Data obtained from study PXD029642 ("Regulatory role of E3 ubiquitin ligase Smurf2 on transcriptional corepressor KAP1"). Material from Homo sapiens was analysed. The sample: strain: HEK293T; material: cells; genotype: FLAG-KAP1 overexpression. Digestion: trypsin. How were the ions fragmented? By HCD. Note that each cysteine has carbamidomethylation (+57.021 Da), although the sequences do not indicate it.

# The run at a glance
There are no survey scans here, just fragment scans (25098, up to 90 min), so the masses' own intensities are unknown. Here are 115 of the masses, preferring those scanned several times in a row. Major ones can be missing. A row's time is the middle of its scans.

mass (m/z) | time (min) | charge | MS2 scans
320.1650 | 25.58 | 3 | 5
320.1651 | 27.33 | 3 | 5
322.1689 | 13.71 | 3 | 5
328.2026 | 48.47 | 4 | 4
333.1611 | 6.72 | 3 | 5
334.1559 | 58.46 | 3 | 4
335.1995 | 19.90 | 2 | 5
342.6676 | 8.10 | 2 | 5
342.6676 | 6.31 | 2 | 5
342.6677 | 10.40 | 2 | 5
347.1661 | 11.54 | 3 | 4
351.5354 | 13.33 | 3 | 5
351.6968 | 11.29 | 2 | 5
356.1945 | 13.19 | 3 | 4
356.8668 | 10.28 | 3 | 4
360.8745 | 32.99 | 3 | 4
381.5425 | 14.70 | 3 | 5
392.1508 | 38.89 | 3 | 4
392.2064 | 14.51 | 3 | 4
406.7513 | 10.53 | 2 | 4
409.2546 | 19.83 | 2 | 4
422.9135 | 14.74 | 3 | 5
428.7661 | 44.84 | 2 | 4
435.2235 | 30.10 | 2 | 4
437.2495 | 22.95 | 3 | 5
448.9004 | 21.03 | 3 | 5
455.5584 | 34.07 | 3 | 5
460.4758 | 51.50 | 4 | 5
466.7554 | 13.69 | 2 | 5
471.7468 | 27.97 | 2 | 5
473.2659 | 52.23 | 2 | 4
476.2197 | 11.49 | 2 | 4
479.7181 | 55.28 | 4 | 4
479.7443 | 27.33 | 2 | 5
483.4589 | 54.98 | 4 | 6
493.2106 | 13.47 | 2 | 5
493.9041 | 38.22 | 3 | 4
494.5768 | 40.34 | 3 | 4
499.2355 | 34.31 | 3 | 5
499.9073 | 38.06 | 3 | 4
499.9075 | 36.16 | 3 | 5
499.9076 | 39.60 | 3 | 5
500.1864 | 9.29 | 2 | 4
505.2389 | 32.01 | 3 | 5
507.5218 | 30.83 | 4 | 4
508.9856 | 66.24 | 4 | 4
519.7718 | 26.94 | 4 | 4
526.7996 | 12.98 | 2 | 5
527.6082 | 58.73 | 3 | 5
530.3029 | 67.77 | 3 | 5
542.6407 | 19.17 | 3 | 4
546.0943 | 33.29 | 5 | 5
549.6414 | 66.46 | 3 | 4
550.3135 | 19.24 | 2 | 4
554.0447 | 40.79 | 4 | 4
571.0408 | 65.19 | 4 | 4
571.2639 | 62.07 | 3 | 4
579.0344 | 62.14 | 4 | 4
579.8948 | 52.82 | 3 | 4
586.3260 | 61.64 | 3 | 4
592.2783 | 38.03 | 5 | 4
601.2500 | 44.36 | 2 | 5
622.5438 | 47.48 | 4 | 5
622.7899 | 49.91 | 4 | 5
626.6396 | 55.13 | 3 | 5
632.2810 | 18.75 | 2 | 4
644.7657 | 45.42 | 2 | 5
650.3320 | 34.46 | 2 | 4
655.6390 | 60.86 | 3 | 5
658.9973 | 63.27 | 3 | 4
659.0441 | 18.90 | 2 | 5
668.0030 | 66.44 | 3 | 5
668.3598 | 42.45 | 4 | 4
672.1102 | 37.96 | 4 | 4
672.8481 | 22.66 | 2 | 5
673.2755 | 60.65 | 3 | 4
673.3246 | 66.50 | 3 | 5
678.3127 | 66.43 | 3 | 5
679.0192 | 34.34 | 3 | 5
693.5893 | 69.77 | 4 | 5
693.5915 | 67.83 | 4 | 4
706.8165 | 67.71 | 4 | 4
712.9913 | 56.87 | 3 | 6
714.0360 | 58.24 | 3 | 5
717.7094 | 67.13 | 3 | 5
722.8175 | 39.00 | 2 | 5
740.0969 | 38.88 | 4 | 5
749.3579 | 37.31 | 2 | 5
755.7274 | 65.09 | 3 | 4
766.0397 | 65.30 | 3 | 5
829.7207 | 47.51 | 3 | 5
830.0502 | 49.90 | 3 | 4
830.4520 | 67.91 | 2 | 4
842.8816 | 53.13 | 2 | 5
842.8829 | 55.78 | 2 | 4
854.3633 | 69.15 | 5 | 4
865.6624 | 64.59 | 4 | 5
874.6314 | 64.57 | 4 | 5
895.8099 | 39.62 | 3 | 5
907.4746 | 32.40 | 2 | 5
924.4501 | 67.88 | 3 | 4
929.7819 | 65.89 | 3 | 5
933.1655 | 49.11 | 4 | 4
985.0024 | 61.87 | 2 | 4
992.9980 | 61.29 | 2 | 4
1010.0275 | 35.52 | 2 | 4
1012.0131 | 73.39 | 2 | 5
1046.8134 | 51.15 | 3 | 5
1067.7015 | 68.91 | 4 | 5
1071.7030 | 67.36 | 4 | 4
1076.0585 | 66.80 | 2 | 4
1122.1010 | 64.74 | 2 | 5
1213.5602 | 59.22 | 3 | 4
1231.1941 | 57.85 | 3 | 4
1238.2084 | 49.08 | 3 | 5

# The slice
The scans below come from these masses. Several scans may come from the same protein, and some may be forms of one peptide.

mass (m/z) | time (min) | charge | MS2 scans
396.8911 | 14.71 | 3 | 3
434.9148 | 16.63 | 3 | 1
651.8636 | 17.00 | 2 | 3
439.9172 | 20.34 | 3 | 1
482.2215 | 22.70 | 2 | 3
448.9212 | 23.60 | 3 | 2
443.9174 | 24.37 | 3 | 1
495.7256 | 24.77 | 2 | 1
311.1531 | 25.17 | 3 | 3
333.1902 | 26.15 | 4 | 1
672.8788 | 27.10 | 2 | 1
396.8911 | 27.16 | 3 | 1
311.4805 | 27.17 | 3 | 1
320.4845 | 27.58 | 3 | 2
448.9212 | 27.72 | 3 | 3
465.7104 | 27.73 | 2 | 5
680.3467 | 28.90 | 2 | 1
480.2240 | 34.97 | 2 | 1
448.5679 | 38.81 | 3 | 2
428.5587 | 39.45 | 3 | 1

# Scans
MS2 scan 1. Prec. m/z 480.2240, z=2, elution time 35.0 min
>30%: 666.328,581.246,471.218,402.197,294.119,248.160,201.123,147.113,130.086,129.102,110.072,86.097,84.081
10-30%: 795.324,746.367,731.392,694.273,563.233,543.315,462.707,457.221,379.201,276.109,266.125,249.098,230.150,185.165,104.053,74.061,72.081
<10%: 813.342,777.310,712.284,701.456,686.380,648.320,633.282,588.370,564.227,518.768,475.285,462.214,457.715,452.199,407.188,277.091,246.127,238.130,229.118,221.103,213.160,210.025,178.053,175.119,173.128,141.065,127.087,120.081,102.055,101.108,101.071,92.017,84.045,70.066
Possible sequences:
1) (+27.99)-QHWTMTK (0.85)
2) other (0.15)
Source protein: Transcription intermediary factor 1-beta (TRIM28, Q13263)
Annotation:
ion	m/z
Imm-T	74.061
Imm-Q-NH3	84.045
Imm-K-NH3	84.081
Imm-Q	101.071
Imm-K	101.108
Imm-M	104.053
Imm-H	110.072
y_1-H2O	129.102
y_1-NH3	130.086
y_1	147.113
y_2-H2O	230.150
y_2	248.160
a_2	266.125
b_2-H2O	276.109
b_2-NH3	277.091
b_2	294.119
y_3	379.201
y_6^2	402.197
a_3	452.199
prec-H2O^2	471.218
b_4-H2O	563.233
b_4	581.246
y_5-H2O	648.320
y_5	666.328
b_5-H2O	694.273
b_5	712.284
b_6-H2O	795.324

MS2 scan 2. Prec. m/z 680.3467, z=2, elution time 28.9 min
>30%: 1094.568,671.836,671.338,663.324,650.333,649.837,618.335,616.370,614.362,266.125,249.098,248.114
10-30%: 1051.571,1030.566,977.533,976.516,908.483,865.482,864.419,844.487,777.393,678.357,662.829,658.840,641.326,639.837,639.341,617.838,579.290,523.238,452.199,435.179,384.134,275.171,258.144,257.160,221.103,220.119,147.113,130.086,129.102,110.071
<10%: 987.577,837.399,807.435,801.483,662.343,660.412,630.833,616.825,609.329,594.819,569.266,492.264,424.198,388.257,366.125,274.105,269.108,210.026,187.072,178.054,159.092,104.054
Possible sequences:
1) QHWTM(+15.99)TK(+43.01)IQK (0.90)
Source protein: Transcription intermediary factor 1-beta (TRIM28, Q13263)
Annotation:
ion	m/z
Imm-M	104.054
Imm-H	110.071
y_1-H2O	129.102
y_1-NH3	130.086
y_1	147.113
Imm-W	159.092
b_2-H2O	248.114
b_2-NH3	249.098
y_2-H2O	257.160
y_2-NH3	258.144
b_2	266.125
y_2	275.171
y_3	388.257
b_3-NH3	435.179
b_3	452.199
y_5	660.412
prec-H2O^2	671.338
prec-NH3^2	671.836
y_6	807.435
y_7-CH4SO	844.487
y_7	908.483
y_8-CH4SO	1030.566
y_8	1094.568

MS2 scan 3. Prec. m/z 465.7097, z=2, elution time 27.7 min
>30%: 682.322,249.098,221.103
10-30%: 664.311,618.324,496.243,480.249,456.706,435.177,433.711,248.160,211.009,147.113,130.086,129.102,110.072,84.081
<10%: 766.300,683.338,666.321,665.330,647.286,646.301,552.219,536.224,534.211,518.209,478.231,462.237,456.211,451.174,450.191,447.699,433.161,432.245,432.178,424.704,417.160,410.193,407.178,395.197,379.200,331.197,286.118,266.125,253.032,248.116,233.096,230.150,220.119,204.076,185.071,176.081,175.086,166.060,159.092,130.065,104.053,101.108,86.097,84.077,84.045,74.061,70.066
Possible sequences:
1) (-17.03)-QHWTM(+15.99)TK (0.85)
2) (-17.03)-QHW(+15.99)TMTK (0.10)
Too few site-determining ions to place the modification firmly.
Source protein: Transcription intermediary factor 1-beta (TRIM28, Q13263)
Annotation, taking the likeliest candidate:
ion	m/z
Imm-T	74.061
a_1	84.045
Imm-K-NH3	84.081
Imm-K	101.108
Imm-M	104.053
Imm-H	110.072
y_1-H2O	129.102
y_1-NH3	130.086
y_1	147.113
Imm-W	159.092
a_2	221.103
y_2-H2O	230.150
y_2	248.160
b_2	249.098
y_3-CH4SO	331.197
y_3	395.197
a_3	407.178
y_6^2	410.193
y_4-CH4SO	432.245
prec-CH4SO^2	433.711
b_3	435.177
prec-H2O^2	456.706
y_4-H2O	478.231
y_4	496.243
b_4-H2O	518.209
b_4	536.224
y_5-CH4SO	618.324
y_5-H2O	664.311
y_5	682.322
b_6-H2O	766.300

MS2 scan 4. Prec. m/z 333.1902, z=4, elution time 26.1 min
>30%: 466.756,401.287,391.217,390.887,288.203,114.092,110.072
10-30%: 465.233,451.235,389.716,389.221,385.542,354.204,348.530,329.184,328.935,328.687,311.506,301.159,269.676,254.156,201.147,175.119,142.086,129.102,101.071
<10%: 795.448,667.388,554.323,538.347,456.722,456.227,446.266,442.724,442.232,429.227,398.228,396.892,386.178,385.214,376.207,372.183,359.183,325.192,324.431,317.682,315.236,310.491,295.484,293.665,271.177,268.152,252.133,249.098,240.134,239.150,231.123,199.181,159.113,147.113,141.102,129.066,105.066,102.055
Possible sequences:
1) (+27.99)-IQKHQEHILR (0.75)
2) IQK(+27.99)HQEHILR (0.10)
3) other (0.15)
Too few site-determining ions to place the modification firmly.
Source protein: Transcription intermediary factor 1-beta (TRIM28, Q13263)
Annotation, taking the likeliest candidate:
ion	m/z
Imm-Q	101.071
Imm-E	102.055
Imm-H	110.072
a_1	114.092
b_1	142.086
y_1	175.119
y_3^2	201.147
b_2-H2O	252.133
b_4^2	268.152
y_4^2	269.676
y_2-NH3	271.177
y_2	288.203
b_7^3	310.491
y_7^3	311.506
y_5-H2O^2	325.192
prec-H2O^4	328.687
prec-NH3^4	328.935
prec-NH3^4+i	329.184
y_8^3	354.204
y_6-H2O^2	389.221
y_6-NH3^2	389.716
y_9^3	396.892
y_6^2	398.228
y_3	401.287
b_7-H2O^2	456.227
b_7-NH3^2	456.722
b_7^2	465.233
y_7^2	466.756
y_4	538.347
y_5	667.388
y_6	795.448

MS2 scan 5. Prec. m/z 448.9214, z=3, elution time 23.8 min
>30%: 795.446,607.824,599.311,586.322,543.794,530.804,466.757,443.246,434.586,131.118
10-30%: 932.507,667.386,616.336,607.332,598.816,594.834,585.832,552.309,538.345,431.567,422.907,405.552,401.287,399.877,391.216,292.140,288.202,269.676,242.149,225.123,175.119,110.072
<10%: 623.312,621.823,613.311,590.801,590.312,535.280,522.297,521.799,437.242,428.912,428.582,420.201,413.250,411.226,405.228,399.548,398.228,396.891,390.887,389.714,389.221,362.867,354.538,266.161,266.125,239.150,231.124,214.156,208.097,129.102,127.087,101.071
Possible sequences:
1) IQK(+43.01)HQEHILR (0.90)
Source protein: Transcription intermediary factor 1-beta (TRIM28, Q13263)
Annotation:
ion	m/z
Imm-Q	101.071
Imm-H	110.072
y_1	175.119
a_2	214.156
b_2-NH3	225.123
b_2	242.149
internal HQ	266.125
y_4^2	269.676
y_2	288.202
y_6-H2O^2	389.221
y_6-NH3^2	389.714
y_6^2	398.228
y_3	401.287
y_9^3	411.226
b_3	413.250
prec-NH3^3	443.246
y_7^2	466.757
y_4	538.345
y_8-NH3^2	543.794
y_8^2	552.309
y_9-H2O^2	607.332
y_9-NH3^2	607.824
y_9^2	616.336
y_5	667.386
y_6	795.446
y_7	932.507

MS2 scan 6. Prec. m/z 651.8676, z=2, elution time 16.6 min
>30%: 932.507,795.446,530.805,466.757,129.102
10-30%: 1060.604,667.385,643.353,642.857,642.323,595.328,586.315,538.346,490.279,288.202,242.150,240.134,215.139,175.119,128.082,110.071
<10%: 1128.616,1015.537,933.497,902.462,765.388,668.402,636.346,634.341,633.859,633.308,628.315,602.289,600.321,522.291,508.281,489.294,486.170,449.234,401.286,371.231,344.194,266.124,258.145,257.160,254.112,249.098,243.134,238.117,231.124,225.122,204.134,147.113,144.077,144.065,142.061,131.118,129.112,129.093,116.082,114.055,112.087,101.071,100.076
Against scan 5, the neutral mass is about 42.02 Da lighter. Shared peaks include scan 5's y_1, y_2, y_3, y_4, y_5, y_6, y_7 and y_7^2. Moved by the same mass, divided by the ion's charge: that scan's b_3 to 371.231, y_9^2 to 595.328.
Possible sequences:
1) IQ(+0.98)KHQEHILR (0.99)
Source protein: Transcription intermediary factor 1-beta (TRIM28, Q13263)
Annotation:
ion	m/z
Imm-Q	101.071
Imm-H	110.071
Imm-R-NH3	112.087
Imm-R	129.112
y_1	175.119
a_2	215.139
b_2-H2O	225.122
b_2	243.134
internal Q(+0.98)K	258.145
internal HQ	266.124
y_2	288.202
b_3	371.231
y_3	401.286
y_7^2	466.757
b_4-H2O	490.279
y_8-NH3^2	522.291
y_8^2	530.805
y_4	538.346
y_9-H2O^2	586.315
y_9^2	595.328
b_5	636.346
prec-H2O^2	642.857
prec-NH3^2	643.353
y_5	667.385
b_6	765.388
y_6	795.446
y_7	932.507
b_8	1015.537
y_8	1060.604
b_9	1128.616

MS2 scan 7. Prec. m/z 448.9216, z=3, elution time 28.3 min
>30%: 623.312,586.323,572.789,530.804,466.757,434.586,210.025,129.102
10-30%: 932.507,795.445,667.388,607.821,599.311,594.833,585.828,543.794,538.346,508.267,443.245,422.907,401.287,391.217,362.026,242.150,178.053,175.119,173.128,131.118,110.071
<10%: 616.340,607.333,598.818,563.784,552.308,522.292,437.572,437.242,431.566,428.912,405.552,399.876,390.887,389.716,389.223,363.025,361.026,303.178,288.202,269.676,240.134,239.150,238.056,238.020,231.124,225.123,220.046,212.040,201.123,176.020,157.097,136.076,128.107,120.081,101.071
The same precursor as scan 5, but 5 min later. The peaks in common include that scan's y_4, y_4^2, y_5, y_6, y_7, y_7^2, y_8^2 and y_9^2.
Possible sequences:
1) IQK(+43.01)HQEHILR (0.80)
2) (+43.01)-IQKHQEHILR (0.10)
3) other (0.10)
Too few site-determining ions to place the modification firmly.
Source protein: Transcription intermediary factor 1-beta (TRIM28, Q13263)
Annotation, taking the likeliest candidate:
ion	m/z
Imm-Q	101.071
Imm-H	110.071
y_1	175.119
b_2-NH3	225.123
b_2	242.150
y_4^2	269.676
y_2	288.202
y_6-H2O^2	389.223
y_6-NH3^2	389.716
y_3	401.287
prec-NH3^3	443.245
y_7^2	466.757
y_4	538.346
y_8-NH3^2	543.794
y_8^2	552.308
b_9^2	585.828
y_9-H2O^2	607.333
y_9-NH3^2	607.821
y_9^2	616.340
y_5	667.388
y_6	795.445
y_7	932.507

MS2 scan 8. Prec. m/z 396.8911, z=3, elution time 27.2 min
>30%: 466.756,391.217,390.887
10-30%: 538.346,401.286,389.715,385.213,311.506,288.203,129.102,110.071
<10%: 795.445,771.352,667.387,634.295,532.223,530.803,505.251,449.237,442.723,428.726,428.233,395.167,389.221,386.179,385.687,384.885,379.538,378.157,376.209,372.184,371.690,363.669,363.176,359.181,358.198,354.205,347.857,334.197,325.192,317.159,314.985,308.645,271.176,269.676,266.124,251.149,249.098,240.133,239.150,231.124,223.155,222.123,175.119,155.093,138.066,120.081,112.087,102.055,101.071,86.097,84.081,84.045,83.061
Compared with scan 6, this peptide measures about 114.07 Da lighter. Recurring here: that scan's y_1, y_2, y_3, y_4, y_5, y_6, y_7^2 and y_8^2.
Possible sequences:
1) QKHQEHILR (0.99)
Source protein: Transcription intermediary factor 1-beta (TRIM28, Q13263)
Annotation:
ion	m/z
Imm-E-H2O	84.045
Imm-K-NH3	84.081
Imm-L/I	86.097
a_1	101.071
Imm-E	102.055
Imm-H	110.071
Imm-R-NH3	112.087
b_2-H2O^2	120.081
y_1	175.119
internal HI-CO	223.155
b_2-H2O	239.150
b_2-NH3	240.133
internal HI	251.149
internal HQ	266.124
y_4^2	269.676
y_2-NH3	271.176
y_2	288.203
y_7^3	311.506
b_5-H2O^2	317.159
y_5-H2O^2	325.192
y_5^2	334.197
y_8^3	354.205
b_3-H2O	376.209
b_6-H2O^2	385.687
b_6-NH3^2	386.179
y_6-H2O^2	389.221
y_6-NH3^2	389.715
prec-H2O^3	390.887
prec-NH3^3	391.217
internal HQE	395.167
y_3	401.286
b_7-NH3^2	442.723
y_7^2	466.756
b_4-NH3	505.251
y_8^2	530.803
internal HQEH	532.223
y_4	538.346
b_5-NH3	634.295
y_5	667.387
b_6-NH3	771.352
y_6	795.445

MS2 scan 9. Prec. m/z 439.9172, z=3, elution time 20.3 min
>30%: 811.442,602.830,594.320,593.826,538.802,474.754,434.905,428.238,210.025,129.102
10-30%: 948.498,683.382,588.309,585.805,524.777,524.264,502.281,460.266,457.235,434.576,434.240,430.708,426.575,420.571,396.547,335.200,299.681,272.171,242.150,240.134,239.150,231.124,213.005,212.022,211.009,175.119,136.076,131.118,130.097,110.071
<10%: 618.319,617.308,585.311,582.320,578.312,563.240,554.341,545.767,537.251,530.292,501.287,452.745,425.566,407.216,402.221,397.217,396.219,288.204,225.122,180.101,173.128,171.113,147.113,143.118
Compared with scan 6, the neutral mass is about 15.01 Da heavier. Shared peaks include that scan's y_1 and y_2. Shifted by that mass, divided by the ion's charge: scan 6's y_9^2 to 602.830.
Possible sequences:
1) IQKHQEH(+15.99)ILR (0.75)
2) other (0.25)
Source protein: Transcription intermediary factor 1-beta (TRIM28, Q13263), if the peptide is right
Annotation:
ion	m/z
Imm-H	110.071
y_1	175.119
b_2-NH3	225.122
b_2	242.150
y_2	288.204
y_6-H2O^2	397.217
y_9^3	402.221
prec-NH3^3	434.240
y_7^2	474.754
y_8-NH3^2	530.292
y_8^2	538.802
y_4	554.341
y_9-H2O^2	593.826
y_9-NH3^2	594.320
y_9^2	602.830
y_5	683.382
y_6	811.442
y_7	948.498

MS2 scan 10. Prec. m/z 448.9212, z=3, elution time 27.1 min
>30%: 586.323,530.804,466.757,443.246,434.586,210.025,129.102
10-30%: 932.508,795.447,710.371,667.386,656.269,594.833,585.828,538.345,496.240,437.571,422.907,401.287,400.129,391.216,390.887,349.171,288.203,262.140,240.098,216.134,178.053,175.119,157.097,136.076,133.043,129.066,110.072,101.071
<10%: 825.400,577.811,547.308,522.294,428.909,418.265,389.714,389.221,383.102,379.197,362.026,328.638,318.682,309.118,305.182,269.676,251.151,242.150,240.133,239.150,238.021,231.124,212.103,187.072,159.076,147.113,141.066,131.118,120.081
Same precursor as scan 5, but 3 min later. A modification may sit on another residue here, which would move the fragments between the two sites. Recurring here: scan 5's y_2, y_3, y_4, y_4^2, y_5, y_6, y_7 and y_7^2.
Possible sequences:
1) (+43.01)-IQKHQEHILR (0.70)
2) other (0.30)
Source protein: Transcription intermediary factor 1-beta (TRIM28, Q13263), if the peptide is right
Annotation:
ion	m/z
Imm-Q	101.071
Imm-H	110.072
a_1	129.102
b_1	157.097
y_1	175.119
internal HI	251.151
y_4^2	269.676
y_2	288.203
y_6-H2O^2	389.221
y_6-NH3^2	389.714
y_3	401.287
prec-NH3^3	443.246
y_7^2	466.757
y_8-NH3^2	522.294
y_8^2	530.804
y_4	538.345
b_9^2	585.828
y_9-NH3^2	586.323
y_9^2	594.833
y_5	667.386
y_6	795.447
y_7	932.508

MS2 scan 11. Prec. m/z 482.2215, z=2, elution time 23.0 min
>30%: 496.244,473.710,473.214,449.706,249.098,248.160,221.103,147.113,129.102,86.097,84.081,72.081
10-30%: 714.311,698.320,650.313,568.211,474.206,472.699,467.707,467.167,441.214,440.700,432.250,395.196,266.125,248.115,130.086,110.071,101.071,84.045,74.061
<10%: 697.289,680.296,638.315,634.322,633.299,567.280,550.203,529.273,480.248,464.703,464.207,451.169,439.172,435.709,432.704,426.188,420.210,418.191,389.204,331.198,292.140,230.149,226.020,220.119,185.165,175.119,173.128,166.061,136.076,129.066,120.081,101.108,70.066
Relative to scan 3, the neutral mass is about 33.02 Da heavier. The peaks in common include scan 3's y_1, y_2, y_3 and y_4.
Possible sequences:
1) QHW(+15.99)TM(+15.99)TK (0.90)
Source protein: Transcription intermediary factor 1-beta (TRIM28, Q13263)
Annotation:
ion	m/z
Imm-T	74.061
Imm-Q-NH3	84.045
Imm-K-NH3	84.081
a_1	101.071
Imm-K	101.108
Imm-H	110.071
y_1-H2O	129.102
y_1-NH3	130.086
y_1	147.113
y_2-H2O	230.149
b_2-H2O	248.115
y_2	248.160
b_2-NH3	249.098
b_2	266.125
y_3-CH4SO	331.198
y_3	395.196
y_6^2	418.191
b_3-NH3	451.169
prec-H2O^2	473.214
prec-NH3^2	473.710
y_4	496.244
y_5-CH4SO	634.322
y_5	698.320

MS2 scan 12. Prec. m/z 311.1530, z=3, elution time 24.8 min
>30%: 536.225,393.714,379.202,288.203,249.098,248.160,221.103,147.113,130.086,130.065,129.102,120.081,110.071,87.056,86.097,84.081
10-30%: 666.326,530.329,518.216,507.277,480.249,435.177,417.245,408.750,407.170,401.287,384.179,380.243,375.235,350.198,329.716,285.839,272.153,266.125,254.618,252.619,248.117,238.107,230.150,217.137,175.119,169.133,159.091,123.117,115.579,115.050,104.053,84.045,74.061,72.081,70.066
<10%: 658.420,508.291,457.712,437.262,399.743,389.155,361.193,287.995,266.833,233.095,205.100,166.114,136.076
Compared with scan 1, the neutral mass is about 28.00 Da lighter. The peaks in common include scan 1's y_1, y_2, y_3 and y_5. Moved by the same mass: scan 1's b_2 to 266.125.
Possible sequences:
1) QHWTMTK (0.99)
Source protein: Transcription intermediary factor 1-beta (TRIM28, Q13263)
Annotation:
ion	m/z
y_1^2	74.061
Imm-Q-NH3	84.045
Imm-K-NH3	84.081
Imm-M	104.053
Imm-H	110.071
y_2-H2O^2	115.579
y_1-H2O	129.102
y_1-NH3	130.086
y_1	147.113
Imm-W	159.091
y_2-H2O	230.150
b_2-H2O	248.117
y_2	248.160
b_2-NH3	249.098
b_2	266.125
y_3-H2O	361.193
y_3	379.202
b_3-NH3	435.177
y_4	480.249
b_4-NH3	536.225
y_5	666.326

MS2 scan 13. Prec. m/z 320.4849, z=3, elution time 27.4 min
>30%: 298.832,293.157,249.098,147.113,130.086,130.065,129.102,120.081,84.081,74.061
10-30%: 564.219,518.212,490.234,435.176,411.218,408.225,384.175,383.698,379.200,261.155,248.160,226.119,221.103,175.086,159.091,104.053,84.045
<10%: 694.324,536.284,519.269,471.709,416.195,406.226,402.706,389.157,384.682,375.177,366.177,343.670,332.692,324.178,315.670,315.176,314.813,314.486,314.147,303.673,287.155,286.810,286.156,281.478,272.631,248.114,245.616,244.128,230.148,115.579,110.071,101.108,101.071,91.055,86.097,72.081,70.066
Same neutral mass as scan 1, at another charge, but 8 min earlier. A modification may sit on another residue here, which would move the fragments between the two sites. The peaks in common include that scan's y_1, y_2 and y_3.
Possible sequences:
1) QHWT(+27.99)MTK (0.90)
Source protein: Transcription intermediary factor 1-beta (TRIM28, Q13263)
Annotation:
ion	m/z
y_1^2	74.061
Imm-Q-NH3	84.045
Imm-K-NH3	84.081
a_1	101.071
Imm-K	101.108
Imm-M	104.053
Imm-H	110.071
y_2-H2O^2	115.579
y_1-H2O	129.102
y_1-NH3	130.086
y_1	147.113
Imm-W	159.091
y_2-H2O	230.148
b_2-H2O	248.114
y_2	248.160
b_2-NH3	249.098
prec-NH3^3	314.813
y_3	379.200
y_6^2	416.195
b_3-NH3	435.176
y_4-H2O	490.234
b_4-NH3	564.219
y_5	694.324

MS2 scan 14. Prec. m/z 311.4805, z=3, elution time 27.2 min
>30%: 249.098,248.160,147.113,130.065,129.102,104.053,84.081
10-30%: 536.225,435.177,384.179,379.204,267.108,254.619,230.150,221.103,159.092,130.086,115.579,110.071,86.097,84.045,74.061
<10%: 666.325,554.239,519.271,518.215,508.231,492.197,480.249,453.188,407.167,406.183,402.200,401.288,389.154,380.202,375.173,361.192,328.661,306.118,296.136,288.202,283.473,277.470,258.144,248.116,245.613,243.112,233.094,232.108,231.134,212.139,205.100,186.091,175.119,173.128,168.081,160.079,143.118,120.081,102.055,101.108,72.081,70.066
Against scan 12, the neutral mass is about 0.98 Da heavier. Shared peaks include that scan's y_1, y_1^2, y_2, y_3, y_4 and y_5. Moved by the same mass: scan 12's b_2 to 267.108.
Possible sequences:
1) Q(+0.98)HWTMTK (0.99)
Source protein: Transcription intermediary factor 1-beta (TRIM28, Q13263)
Annotation:
ion	m/z
y_1^2	74.061
Imm-K-NH3	84.081
Imm-K	101.108
a_1	102.055
Imm-M	104.053
Imm-H	110.071
y_2-H2O^2	115.579
y_1-H2O	129.102
y_1-NH3	130.086
y_1	147.113
Imm-W	159.092
internal TM-CO	205.100
y_2-H2O	230.150
y_2-NH3	231.134
internal TM	233.094
y_2	248.160
b_2-H2O	249.098
b_2	267.108
y_3-H2O	361.192
y_3	379.204
y_6^2	402.200
b_3-H2O	435.177
b_3	453.188
y_4	480.249
b_4-H2O	536.225
b_4	554.239
y_5	666.325

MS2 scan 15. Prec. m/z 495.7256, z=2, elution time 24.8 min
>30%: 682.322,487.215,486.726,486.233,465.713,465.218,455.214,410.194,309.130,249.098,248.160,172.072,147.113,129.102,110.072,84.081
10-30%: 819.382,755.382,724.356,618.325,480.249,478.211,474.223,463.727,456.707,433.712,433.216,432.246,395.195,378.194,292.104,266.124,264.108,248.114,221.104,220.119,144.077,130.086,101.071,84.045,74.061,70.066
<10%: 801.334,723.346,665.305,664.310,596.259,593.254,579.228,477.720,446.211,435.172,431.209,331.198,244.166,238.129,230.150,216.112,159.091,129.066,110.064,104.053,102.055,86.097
Compared with scan 11, this peptide measures about 27.01 Da heavier. The peaks in common include scan 11's y_1, y_2 and y_3.
Possible sequences:
1) (+43.01)-QHWTM(+15.99)TK (0.85)
2) other (0.15)
Source protein: Transcription intermediary factor 1-beta (TRIM28, Q13263)
Annotation:
ion	m/z
Imm-T	74.061
Imm-Q-NH3	84.045
Imm-K-NH3	84.081
Imm-Q	101.071
Imm-M	104.053
Imm-H	110.072
y_1-H2O	129.102
y_1-NH3	130.086
a_1	144.077
y_1	147.113
Imm-W	159.091
b_1	172.072
y_2-H2O	230.150
y_2	248.160
b_2-NH3	292.104
b_2	309.130
y_3-CH4SO	331.198
y_6-CH4SO^2	378.194
y_3	395.195
y_6^2	410.194
y_4-CH4SO	432.246
internal WTM(+15.99)	435.172
prec-CH4SO^2	463.727
prec-H2O^2	486.726
prec-NH3^2	487.215
b_4-NH3	579.228
b_4	596.259
y_5-CH4SO	618.325
y_5-H2O	664.310
y_5	682.322
y_6-CH4SO	755.382
y_6	819.382

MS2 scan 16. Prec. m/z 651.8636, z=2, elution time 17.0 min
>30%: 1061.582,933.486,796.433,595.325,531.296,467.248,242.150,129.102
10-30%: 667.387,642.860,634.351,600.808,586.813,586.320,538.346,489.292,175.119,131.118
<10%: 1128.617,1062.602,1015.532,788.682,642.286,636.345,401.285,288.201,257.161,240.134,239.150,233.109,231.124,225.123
The same precursor as scan 6 and at about the same time. A modification may sit on another residue here, which would move the fragments between the two sites. The peaks in common include that scan's b_8, b_9, y_1, y_2, y_3, y_4, y_5 and y_9^2.
Possible sequences:
1) IQKHQ(+0.98)EHILR (0.99)
Source protein: Transcription intermediary factor 1-beta (TRIM28, Q13263)
Annotation:
ion	m/z
y_1	175.119
b_2-NH3	225.123
b_2	242.150
internal QK	257.161
y_2	288.201
y_3	401.285
y_7^2	467.248
b_4-H2O	489.292
y_8^2	531.296
y_4	538.346
y_9-H2O^2	586.320
y_9-NH3^2	586.813
y_9^2	595.325
b_5	636.345
prec-H2O^2	642.860
y_5	667.387
y_6	796.433
y_7	933.486
b_8	1015.532
y_8	1061.582
b_9	1128.617

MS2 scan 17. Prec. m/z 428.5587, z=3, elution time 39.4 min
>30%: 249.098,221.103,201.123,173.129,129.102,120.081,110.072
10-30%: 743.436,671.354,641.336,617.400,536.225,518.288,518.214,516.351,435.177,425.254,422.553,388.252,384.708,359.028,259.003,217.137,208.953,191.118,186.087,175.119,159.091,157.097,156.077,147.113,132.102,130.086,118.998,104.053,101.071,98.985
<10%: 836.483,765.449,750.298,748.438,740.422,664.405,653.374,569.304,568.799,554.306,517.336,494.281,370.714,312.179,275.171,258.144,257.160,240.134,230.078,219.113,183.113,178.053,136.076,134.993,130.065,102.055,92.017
Relative to scan 3, the neutral mass is about 353.25 Da heavier. The peaks in common include scan 3's b_2, b_3, b_4 and y_1. Shifted by that mass: that scan's y_3 to 748.438 (y_6 here).
Possible sequences:
1) (-17.03)-QHWTMTKIQK (0.99)
Source protein: Transcription intermediary factor 1-beta (TRIM28, Q13263)
Annotation:
ion	m/z
Imm-Q	101.071
Imm-M	104.053
Imm-H	110.072
y_1-H2O	129.102
y_1-NH3	130.086
y_1	147.113
Imm-W	159.091
a_2	221.103
b_2	249.098
y_2-H2O	257.160
y_2-NH3	258.144
y_2	275.171
y_3	388.252
prec-H2O^3	422.553
b_3	435.177
y_4	516.351
b_4-H2O	518.214
y_8^2	518.288
b_4	536.225
y_5	617.400
y_6	748.438
b_6-H2O	750.298

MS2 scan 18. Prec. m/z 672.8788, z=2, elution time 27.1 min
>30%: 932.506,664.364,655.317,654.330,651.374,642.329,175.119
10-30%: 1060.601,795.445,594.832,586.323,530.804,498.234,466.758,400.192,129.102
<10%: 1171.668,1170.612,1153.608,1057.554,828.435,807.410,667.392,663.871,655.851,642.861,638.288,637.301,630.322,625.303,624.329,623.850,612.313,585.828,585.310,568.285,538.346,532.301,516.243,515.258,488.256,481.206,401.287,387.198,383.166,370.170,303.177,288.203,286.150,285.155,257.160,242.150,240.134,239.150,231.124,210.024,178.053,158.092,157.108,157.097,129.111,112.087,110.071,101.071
The same neutral mass as scan 5, in a different charge state, but 3 min later. A modification may sit on another residue here, which would move the fragments between the two sites. The peaks in common include scan 5's y_1, y_2, y_3, y_4, y_5, y_6, y_7 and y_7^2.
Possible sequences:
1) (+43.01)-IQKHQEHILR (0.70)
2) other (0.30)
Source protein: Transcription intermediary factor 1-beta (TRIM28, Q13263), if the peptide is right
Annotation:
ion	m/z
Imm-Q	101.071
Imm-H	110.071
Imm-R-NH3	112.087
a_1	129.102
b_1	157.097
y_1-H2O	157.108
y_1-NH3	158.092
y_1	175.119
a_2	257.160
b_2	285.155
y_2	288.203
y_3	401.287
y_7^2	466.758
y_8^2	530.804
b_4-H2O	532.301
y_4	538.346
b_9^2	585.828
y_9-NH3^2	586.323
y_9^2	594.832
prec-H2O^2	663.871
prec-NH3^2	664.364
y_5	667.392
y_6	795.445
b_6	807.410
y_7	932.506
b_8	1057.554
y_8	1060.601
b_9-NH3	1153.608

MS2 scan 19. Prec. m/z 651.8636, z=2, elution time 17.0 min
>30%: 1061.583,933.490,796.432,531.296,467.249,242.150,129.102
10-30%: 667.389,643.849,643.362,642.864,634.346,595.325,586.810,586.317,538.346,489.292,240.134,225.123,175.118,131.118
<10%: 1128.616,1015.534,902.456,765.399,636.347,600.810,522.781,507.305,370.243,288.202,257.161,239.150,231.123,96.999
Same precursor as scan 16 and at about the same time. The peaks in common include that scan's y_4, y_5, y_6, y_7, y_7^2, y_8, y_8^2 and y_9^2.
Possible sequences:
1) IQKHQ(+0.98)EHILR (0.99)
Source protein: Transcription intermediary factor 1-beta (TRIM28, Q13263)
Annotation:
ion	m/z
y_1	175.118
b_2-NH3	225.123
b_2	242.150
internal QK	257.161
y_2	288.202
b_3	370.243
y_7^2	467.249
b_4-H2O	489.292
b_4	507.305
y_8-NH3^2	522.781
y_8^2	531.296
y_4	538.346
y_9-H2O^2	586.317
y_9-NH3^2	586.810
y_9^2	595.325
b_5	636.347
prec-H2O^2	642.864
prec-H2O^2+i	643.362
y_5	667.389
y_6	796.432
b_7	902.456
y_7	933.490
b_8	1015.534
y_8	1061.583
b_9	1128.616

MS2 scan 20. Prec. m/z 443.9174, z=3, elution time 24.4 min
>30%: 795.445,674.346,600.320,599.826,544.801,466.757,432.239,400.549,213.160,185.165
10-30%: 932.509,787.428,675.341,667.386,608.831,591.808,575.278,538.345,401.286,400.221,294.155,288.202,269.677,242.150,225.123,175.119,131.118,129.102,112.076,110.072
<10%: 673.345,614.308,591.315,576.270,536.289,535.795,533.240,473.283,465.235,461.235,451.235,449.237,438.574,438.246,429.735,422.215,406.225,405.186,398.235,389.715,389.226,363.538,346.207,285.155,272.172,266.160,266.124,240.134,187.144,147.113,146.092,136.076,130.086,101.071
Compared with scan 5, this peptide measures about 15.01 Da lighter. The peaks in common include scan 5's y_2, y_3, y_4, y_4^2, y_5, y_6, y_7 and y_7^2. Shifted by that mass, divided by the ion's charge: that scan's b_3 to 398.235, y_8^2 to 544.801, y_9^2 to 608.831, y_9^3 to 406.225.
Possible sequences:
1) IQK(+27.99)HQEHILR (0.90)
Source protein: Transcription intermediary factor 1-beta (TRIM28, Q13263)
Annotation:
ion	m/z
Imm-Q	101.071
Imm-H	110.072
y_1	175.119
b_2-NH3	225.123
b_2	242.150
internal HQ	266.124
internal K(+27.99)H-CO	266.160
y_4^2	269.677
internal QK(+27.99)	285.155
y_2	288.202
internal K(+27.99)H	294.155
y_8^3	363.538
y_6-H2O^2	389.226
y_6-NH3^2	389.715
b_3	398.235
y_3	401.286
y_9^3	406.225
internal QK(+27.99)H	422.215
prec-NH3^3	438.246
b_7^2	465.235
y_7^2	466.757
y_8-H2O^2	535.795
y_8-NH3^2	536.289
y_4	538.345
y_8^2	544.801
y_9-H2O^2	599.826
y_9-NH3^2	600.320
y_9^2	608.831
y_5	667.386
y_6	795.445
y_7	932.509

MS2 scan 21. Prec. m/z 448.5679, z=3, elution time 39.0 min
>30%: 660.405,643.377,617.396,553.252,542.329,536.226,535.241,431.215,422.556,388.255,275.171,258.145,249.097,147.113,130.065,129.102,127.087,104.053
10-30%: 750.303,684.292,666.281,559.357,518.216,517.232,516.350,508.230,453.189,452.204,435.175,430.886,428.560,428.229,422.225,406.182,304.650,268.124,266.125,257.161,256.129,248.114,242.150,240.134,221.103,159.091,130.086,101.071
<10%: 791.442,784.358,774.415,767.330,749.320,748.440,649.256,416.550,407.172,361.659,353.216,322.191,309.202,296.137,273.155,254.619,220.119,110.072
Relative to scan 2, the neutral mass is about 16.00 Da lighter. The peaks in common include that scan's b_2, b_3, y_1, y_2, y_3 and y_5. Moved by the same mass: that scan's y_6 to 791.442.
Possible sequences:
1) QHWTMTK(+43.01)IQK (0.90)
Source protein: Transcription intermediary factor 1-beta (TRIM28, Q13263)
Annotation:
ion	m/z
a_1	101.071
Imm-M	104.053
Imm-H	110.072
y_1-H2O	129.102
y_1-NH3	130.086
y_1	147.113
Imm-W	159.091
internal IQ	242.150
b_2-H2O	248.114
b_2-NH3	249.097
y_2-H2O	257.161
y_2-NH3	258.145
b_2	266.125
b_4-H2O^2	268.124
internal TK(+43.01)	273.155
y_2	275.171
y_5-NH3^2	322.191
y_3	388.255
b_3-NH3	435.175
b_3	452.204
b_4-H2O	535.241
b_4-NH3	536.226
y_4-NH3	542.329
b_4	553.252
y_4	559.357
y_5-NH3	643.377
y_5	660.405
b_5-H2O	666.281
b_5	684.292
b_6-H2O	767.330
y_6-NH3	774.415
y_6	791.442

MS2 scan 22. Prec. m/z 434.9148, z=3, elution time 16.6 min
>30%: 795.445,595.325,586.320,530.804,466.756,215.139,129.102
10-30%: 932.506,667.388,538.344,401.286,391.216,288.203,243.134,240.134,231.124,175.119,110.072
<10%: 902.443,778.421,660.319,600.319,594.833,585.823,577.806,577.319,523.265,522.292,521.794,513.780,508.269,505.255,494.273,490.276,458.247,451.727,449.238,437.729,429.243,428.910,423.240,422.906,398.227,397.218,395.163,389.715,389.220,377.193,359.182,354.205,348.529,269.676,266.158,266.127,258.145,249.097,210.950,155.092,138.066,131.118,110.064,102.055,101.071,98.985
The same neutral mass as scan 6, in a different charge state and at about the same time. Recurring here: that scan's y_3, y_4, y_5, y_6, y_7, y_7^2, y_8^2 and y_9^2.
Possible sequences:
1) IQ(+0.98)KHQEHILR (0.98)
Source protein: Transcription intermediary factor 1-beta (TRIM28, Q13263)
Annotation:
ion	m/z
Imm-Q	101.071
Imm-E	102.055
Imm-H	110.072
y_1	175.119
a_2	215.139
b_2	243.134
internal Q(+0.98)K	258.145
internal HQ	266.127
y_4^2	269.676
y_2	288.203
b_3-NH3	354.205
y_6-H2O^2	389.220
y_6-NH3^2	389.715
y_9^3	397.218
y_6^2	398.227
y_3	401.286
prec-H2O^3	428.910
prec-NH3^3	429.243
b_7^2	451.727
y_7-NH3^2	458.247
y_7^2	466.756
b_4-H2O	490.276
b_8^2	508.269
y_8-H2O^2	521.794
y_8-NH3^2	522.292
internal Q(+0.98)KHQ	523.265
y_8^2	530.804
y_4	538.344
y_9-H2O^2	586.320
y_9^2	595.325
y_5	667.388
y_6-NH3	778.421
y_6	795.445
b_7	902.443
y_7	932.506

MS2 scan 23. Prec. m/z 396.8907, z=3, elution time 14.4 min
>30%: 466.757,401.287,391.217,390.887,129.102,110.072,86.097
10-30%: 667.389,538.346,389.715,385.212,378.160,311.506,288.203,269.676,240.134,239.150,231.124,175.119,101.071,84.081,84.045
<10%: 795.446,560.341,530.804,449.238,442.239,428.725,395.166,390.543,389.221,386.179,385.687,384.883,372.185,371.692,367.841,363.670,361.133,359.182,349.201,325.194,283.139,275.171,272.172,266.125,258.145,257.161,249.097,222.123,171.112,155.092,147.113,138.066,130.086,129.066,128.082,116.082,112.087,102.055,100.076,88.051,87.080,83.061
Same precursor as scan 8, but 13 min earlier. The peaks in common include that scan's y_3, y_4, y_4^2, y_5, y_6, y_7^2, y_7^3 and y_8^2.
Possible sequences:
1) QKHQEHILR (0.99)
Source protein: Transcription intermediary factor 1-beta (TRIM28, Q13263)
Annotation:
ion	m/z
Imm-E-H2O	84.045
Imm-K-NH3	84.081
Imm-L/I	86.097
a_1	101.071
Imm-E	102.055
Imm-H	110.072
Imm-R-NH3	112.087
y_1	175.119
b_2-H2O	239.150
b_2-NH3	240.134
b_2	257.161
internal HQ	266.125
y_4^2	269.676
y_2	288.203
y_7^3	311.506
y_5-H2O^2	325.194
b_6-H2O^2	385.687
b_6-NH3^2	386.179
y_6-H2O^2	389.221
y_6-NH3^2	389.715
prec-H2O^3	390.887
prec-NH3^3	391.217
internal HQE	395.166
y_3	401.287
y_7^2	466.757
y_8^2	530.804
y_4	538.346
y_5	667.389
y_6	795.446

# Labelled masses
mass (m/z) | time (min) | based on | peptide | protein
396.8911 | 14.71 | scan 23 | QKHQEHILR | TRIM28
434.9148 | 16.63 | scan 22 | IQ(+0.98)KHQEHILR | TRIM28
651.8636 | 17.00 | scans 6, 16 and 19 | IQKHQ(+0.98)EHILR | TRIM28
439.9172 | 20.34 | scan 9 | IQKHQEH(+15.99)ILR (uncertain) | TRIM28, if the peptide is right
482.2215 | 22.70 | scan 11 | QHW(+15.99)TM(+15.99)TK | TRIM28
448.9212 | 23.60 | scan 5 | IQK(+43.01)HQEHILR | TRIM28
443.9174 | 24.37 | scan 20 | IQK(+27.99)HQEHILR | TRIM28
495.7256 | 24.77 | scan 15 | (+43.01)-QHWTM(+15.99)TK | TRIM28
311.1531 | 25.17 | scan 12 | QHWTMTK | TRIM28
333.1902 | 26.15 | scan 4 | (+27.99)-IQKHQEHILR (site uncertain) | TRIM28
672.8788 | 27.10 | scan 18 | (+43.01)-IQKHQEHILR (uncertain) | TRIM28, if the peptide is right
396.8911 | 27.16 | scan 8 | QKHQEHILR | TRIM28
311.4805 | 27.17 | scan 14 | Q(+0.98)HWTMTK | TRIM28
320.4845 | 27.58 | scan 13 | QHWT(+27.99)MTK | TRIM28
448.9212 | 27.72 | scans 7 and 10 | IQK(+43.01)HQEHILR (site uncertain) | TRIM28
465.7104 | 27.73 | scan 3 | (-17.03)-QHWTM(+15.99)TK (site uncertain) | TRIM28
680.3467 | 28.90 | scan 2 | QHWTM(+15.99)TK(+43.01)IQK | TRIM28
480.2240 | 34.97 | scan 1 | (+27.99)-QHWTMTK | TRIM28
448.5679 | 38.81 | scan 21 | QHWTMTK(+43.01)IQK | TRIM28
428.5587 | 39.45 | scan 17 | (-17.03)-QHWTMTKIQK | TRIM28

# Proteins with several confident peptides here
- Scans 1, 2, 3, 4, 5, 6, 7, 8, 11, 12, 13, 14, 15, 16, 17, 19, 20, 21, 22 and 23: 4 peptides of Transcription intermediary factor 1-beta (TRIM28, Q13263). These scans cover residues 331-347 of its 835 residues. Scans 9, 10 and 18 may belong here too.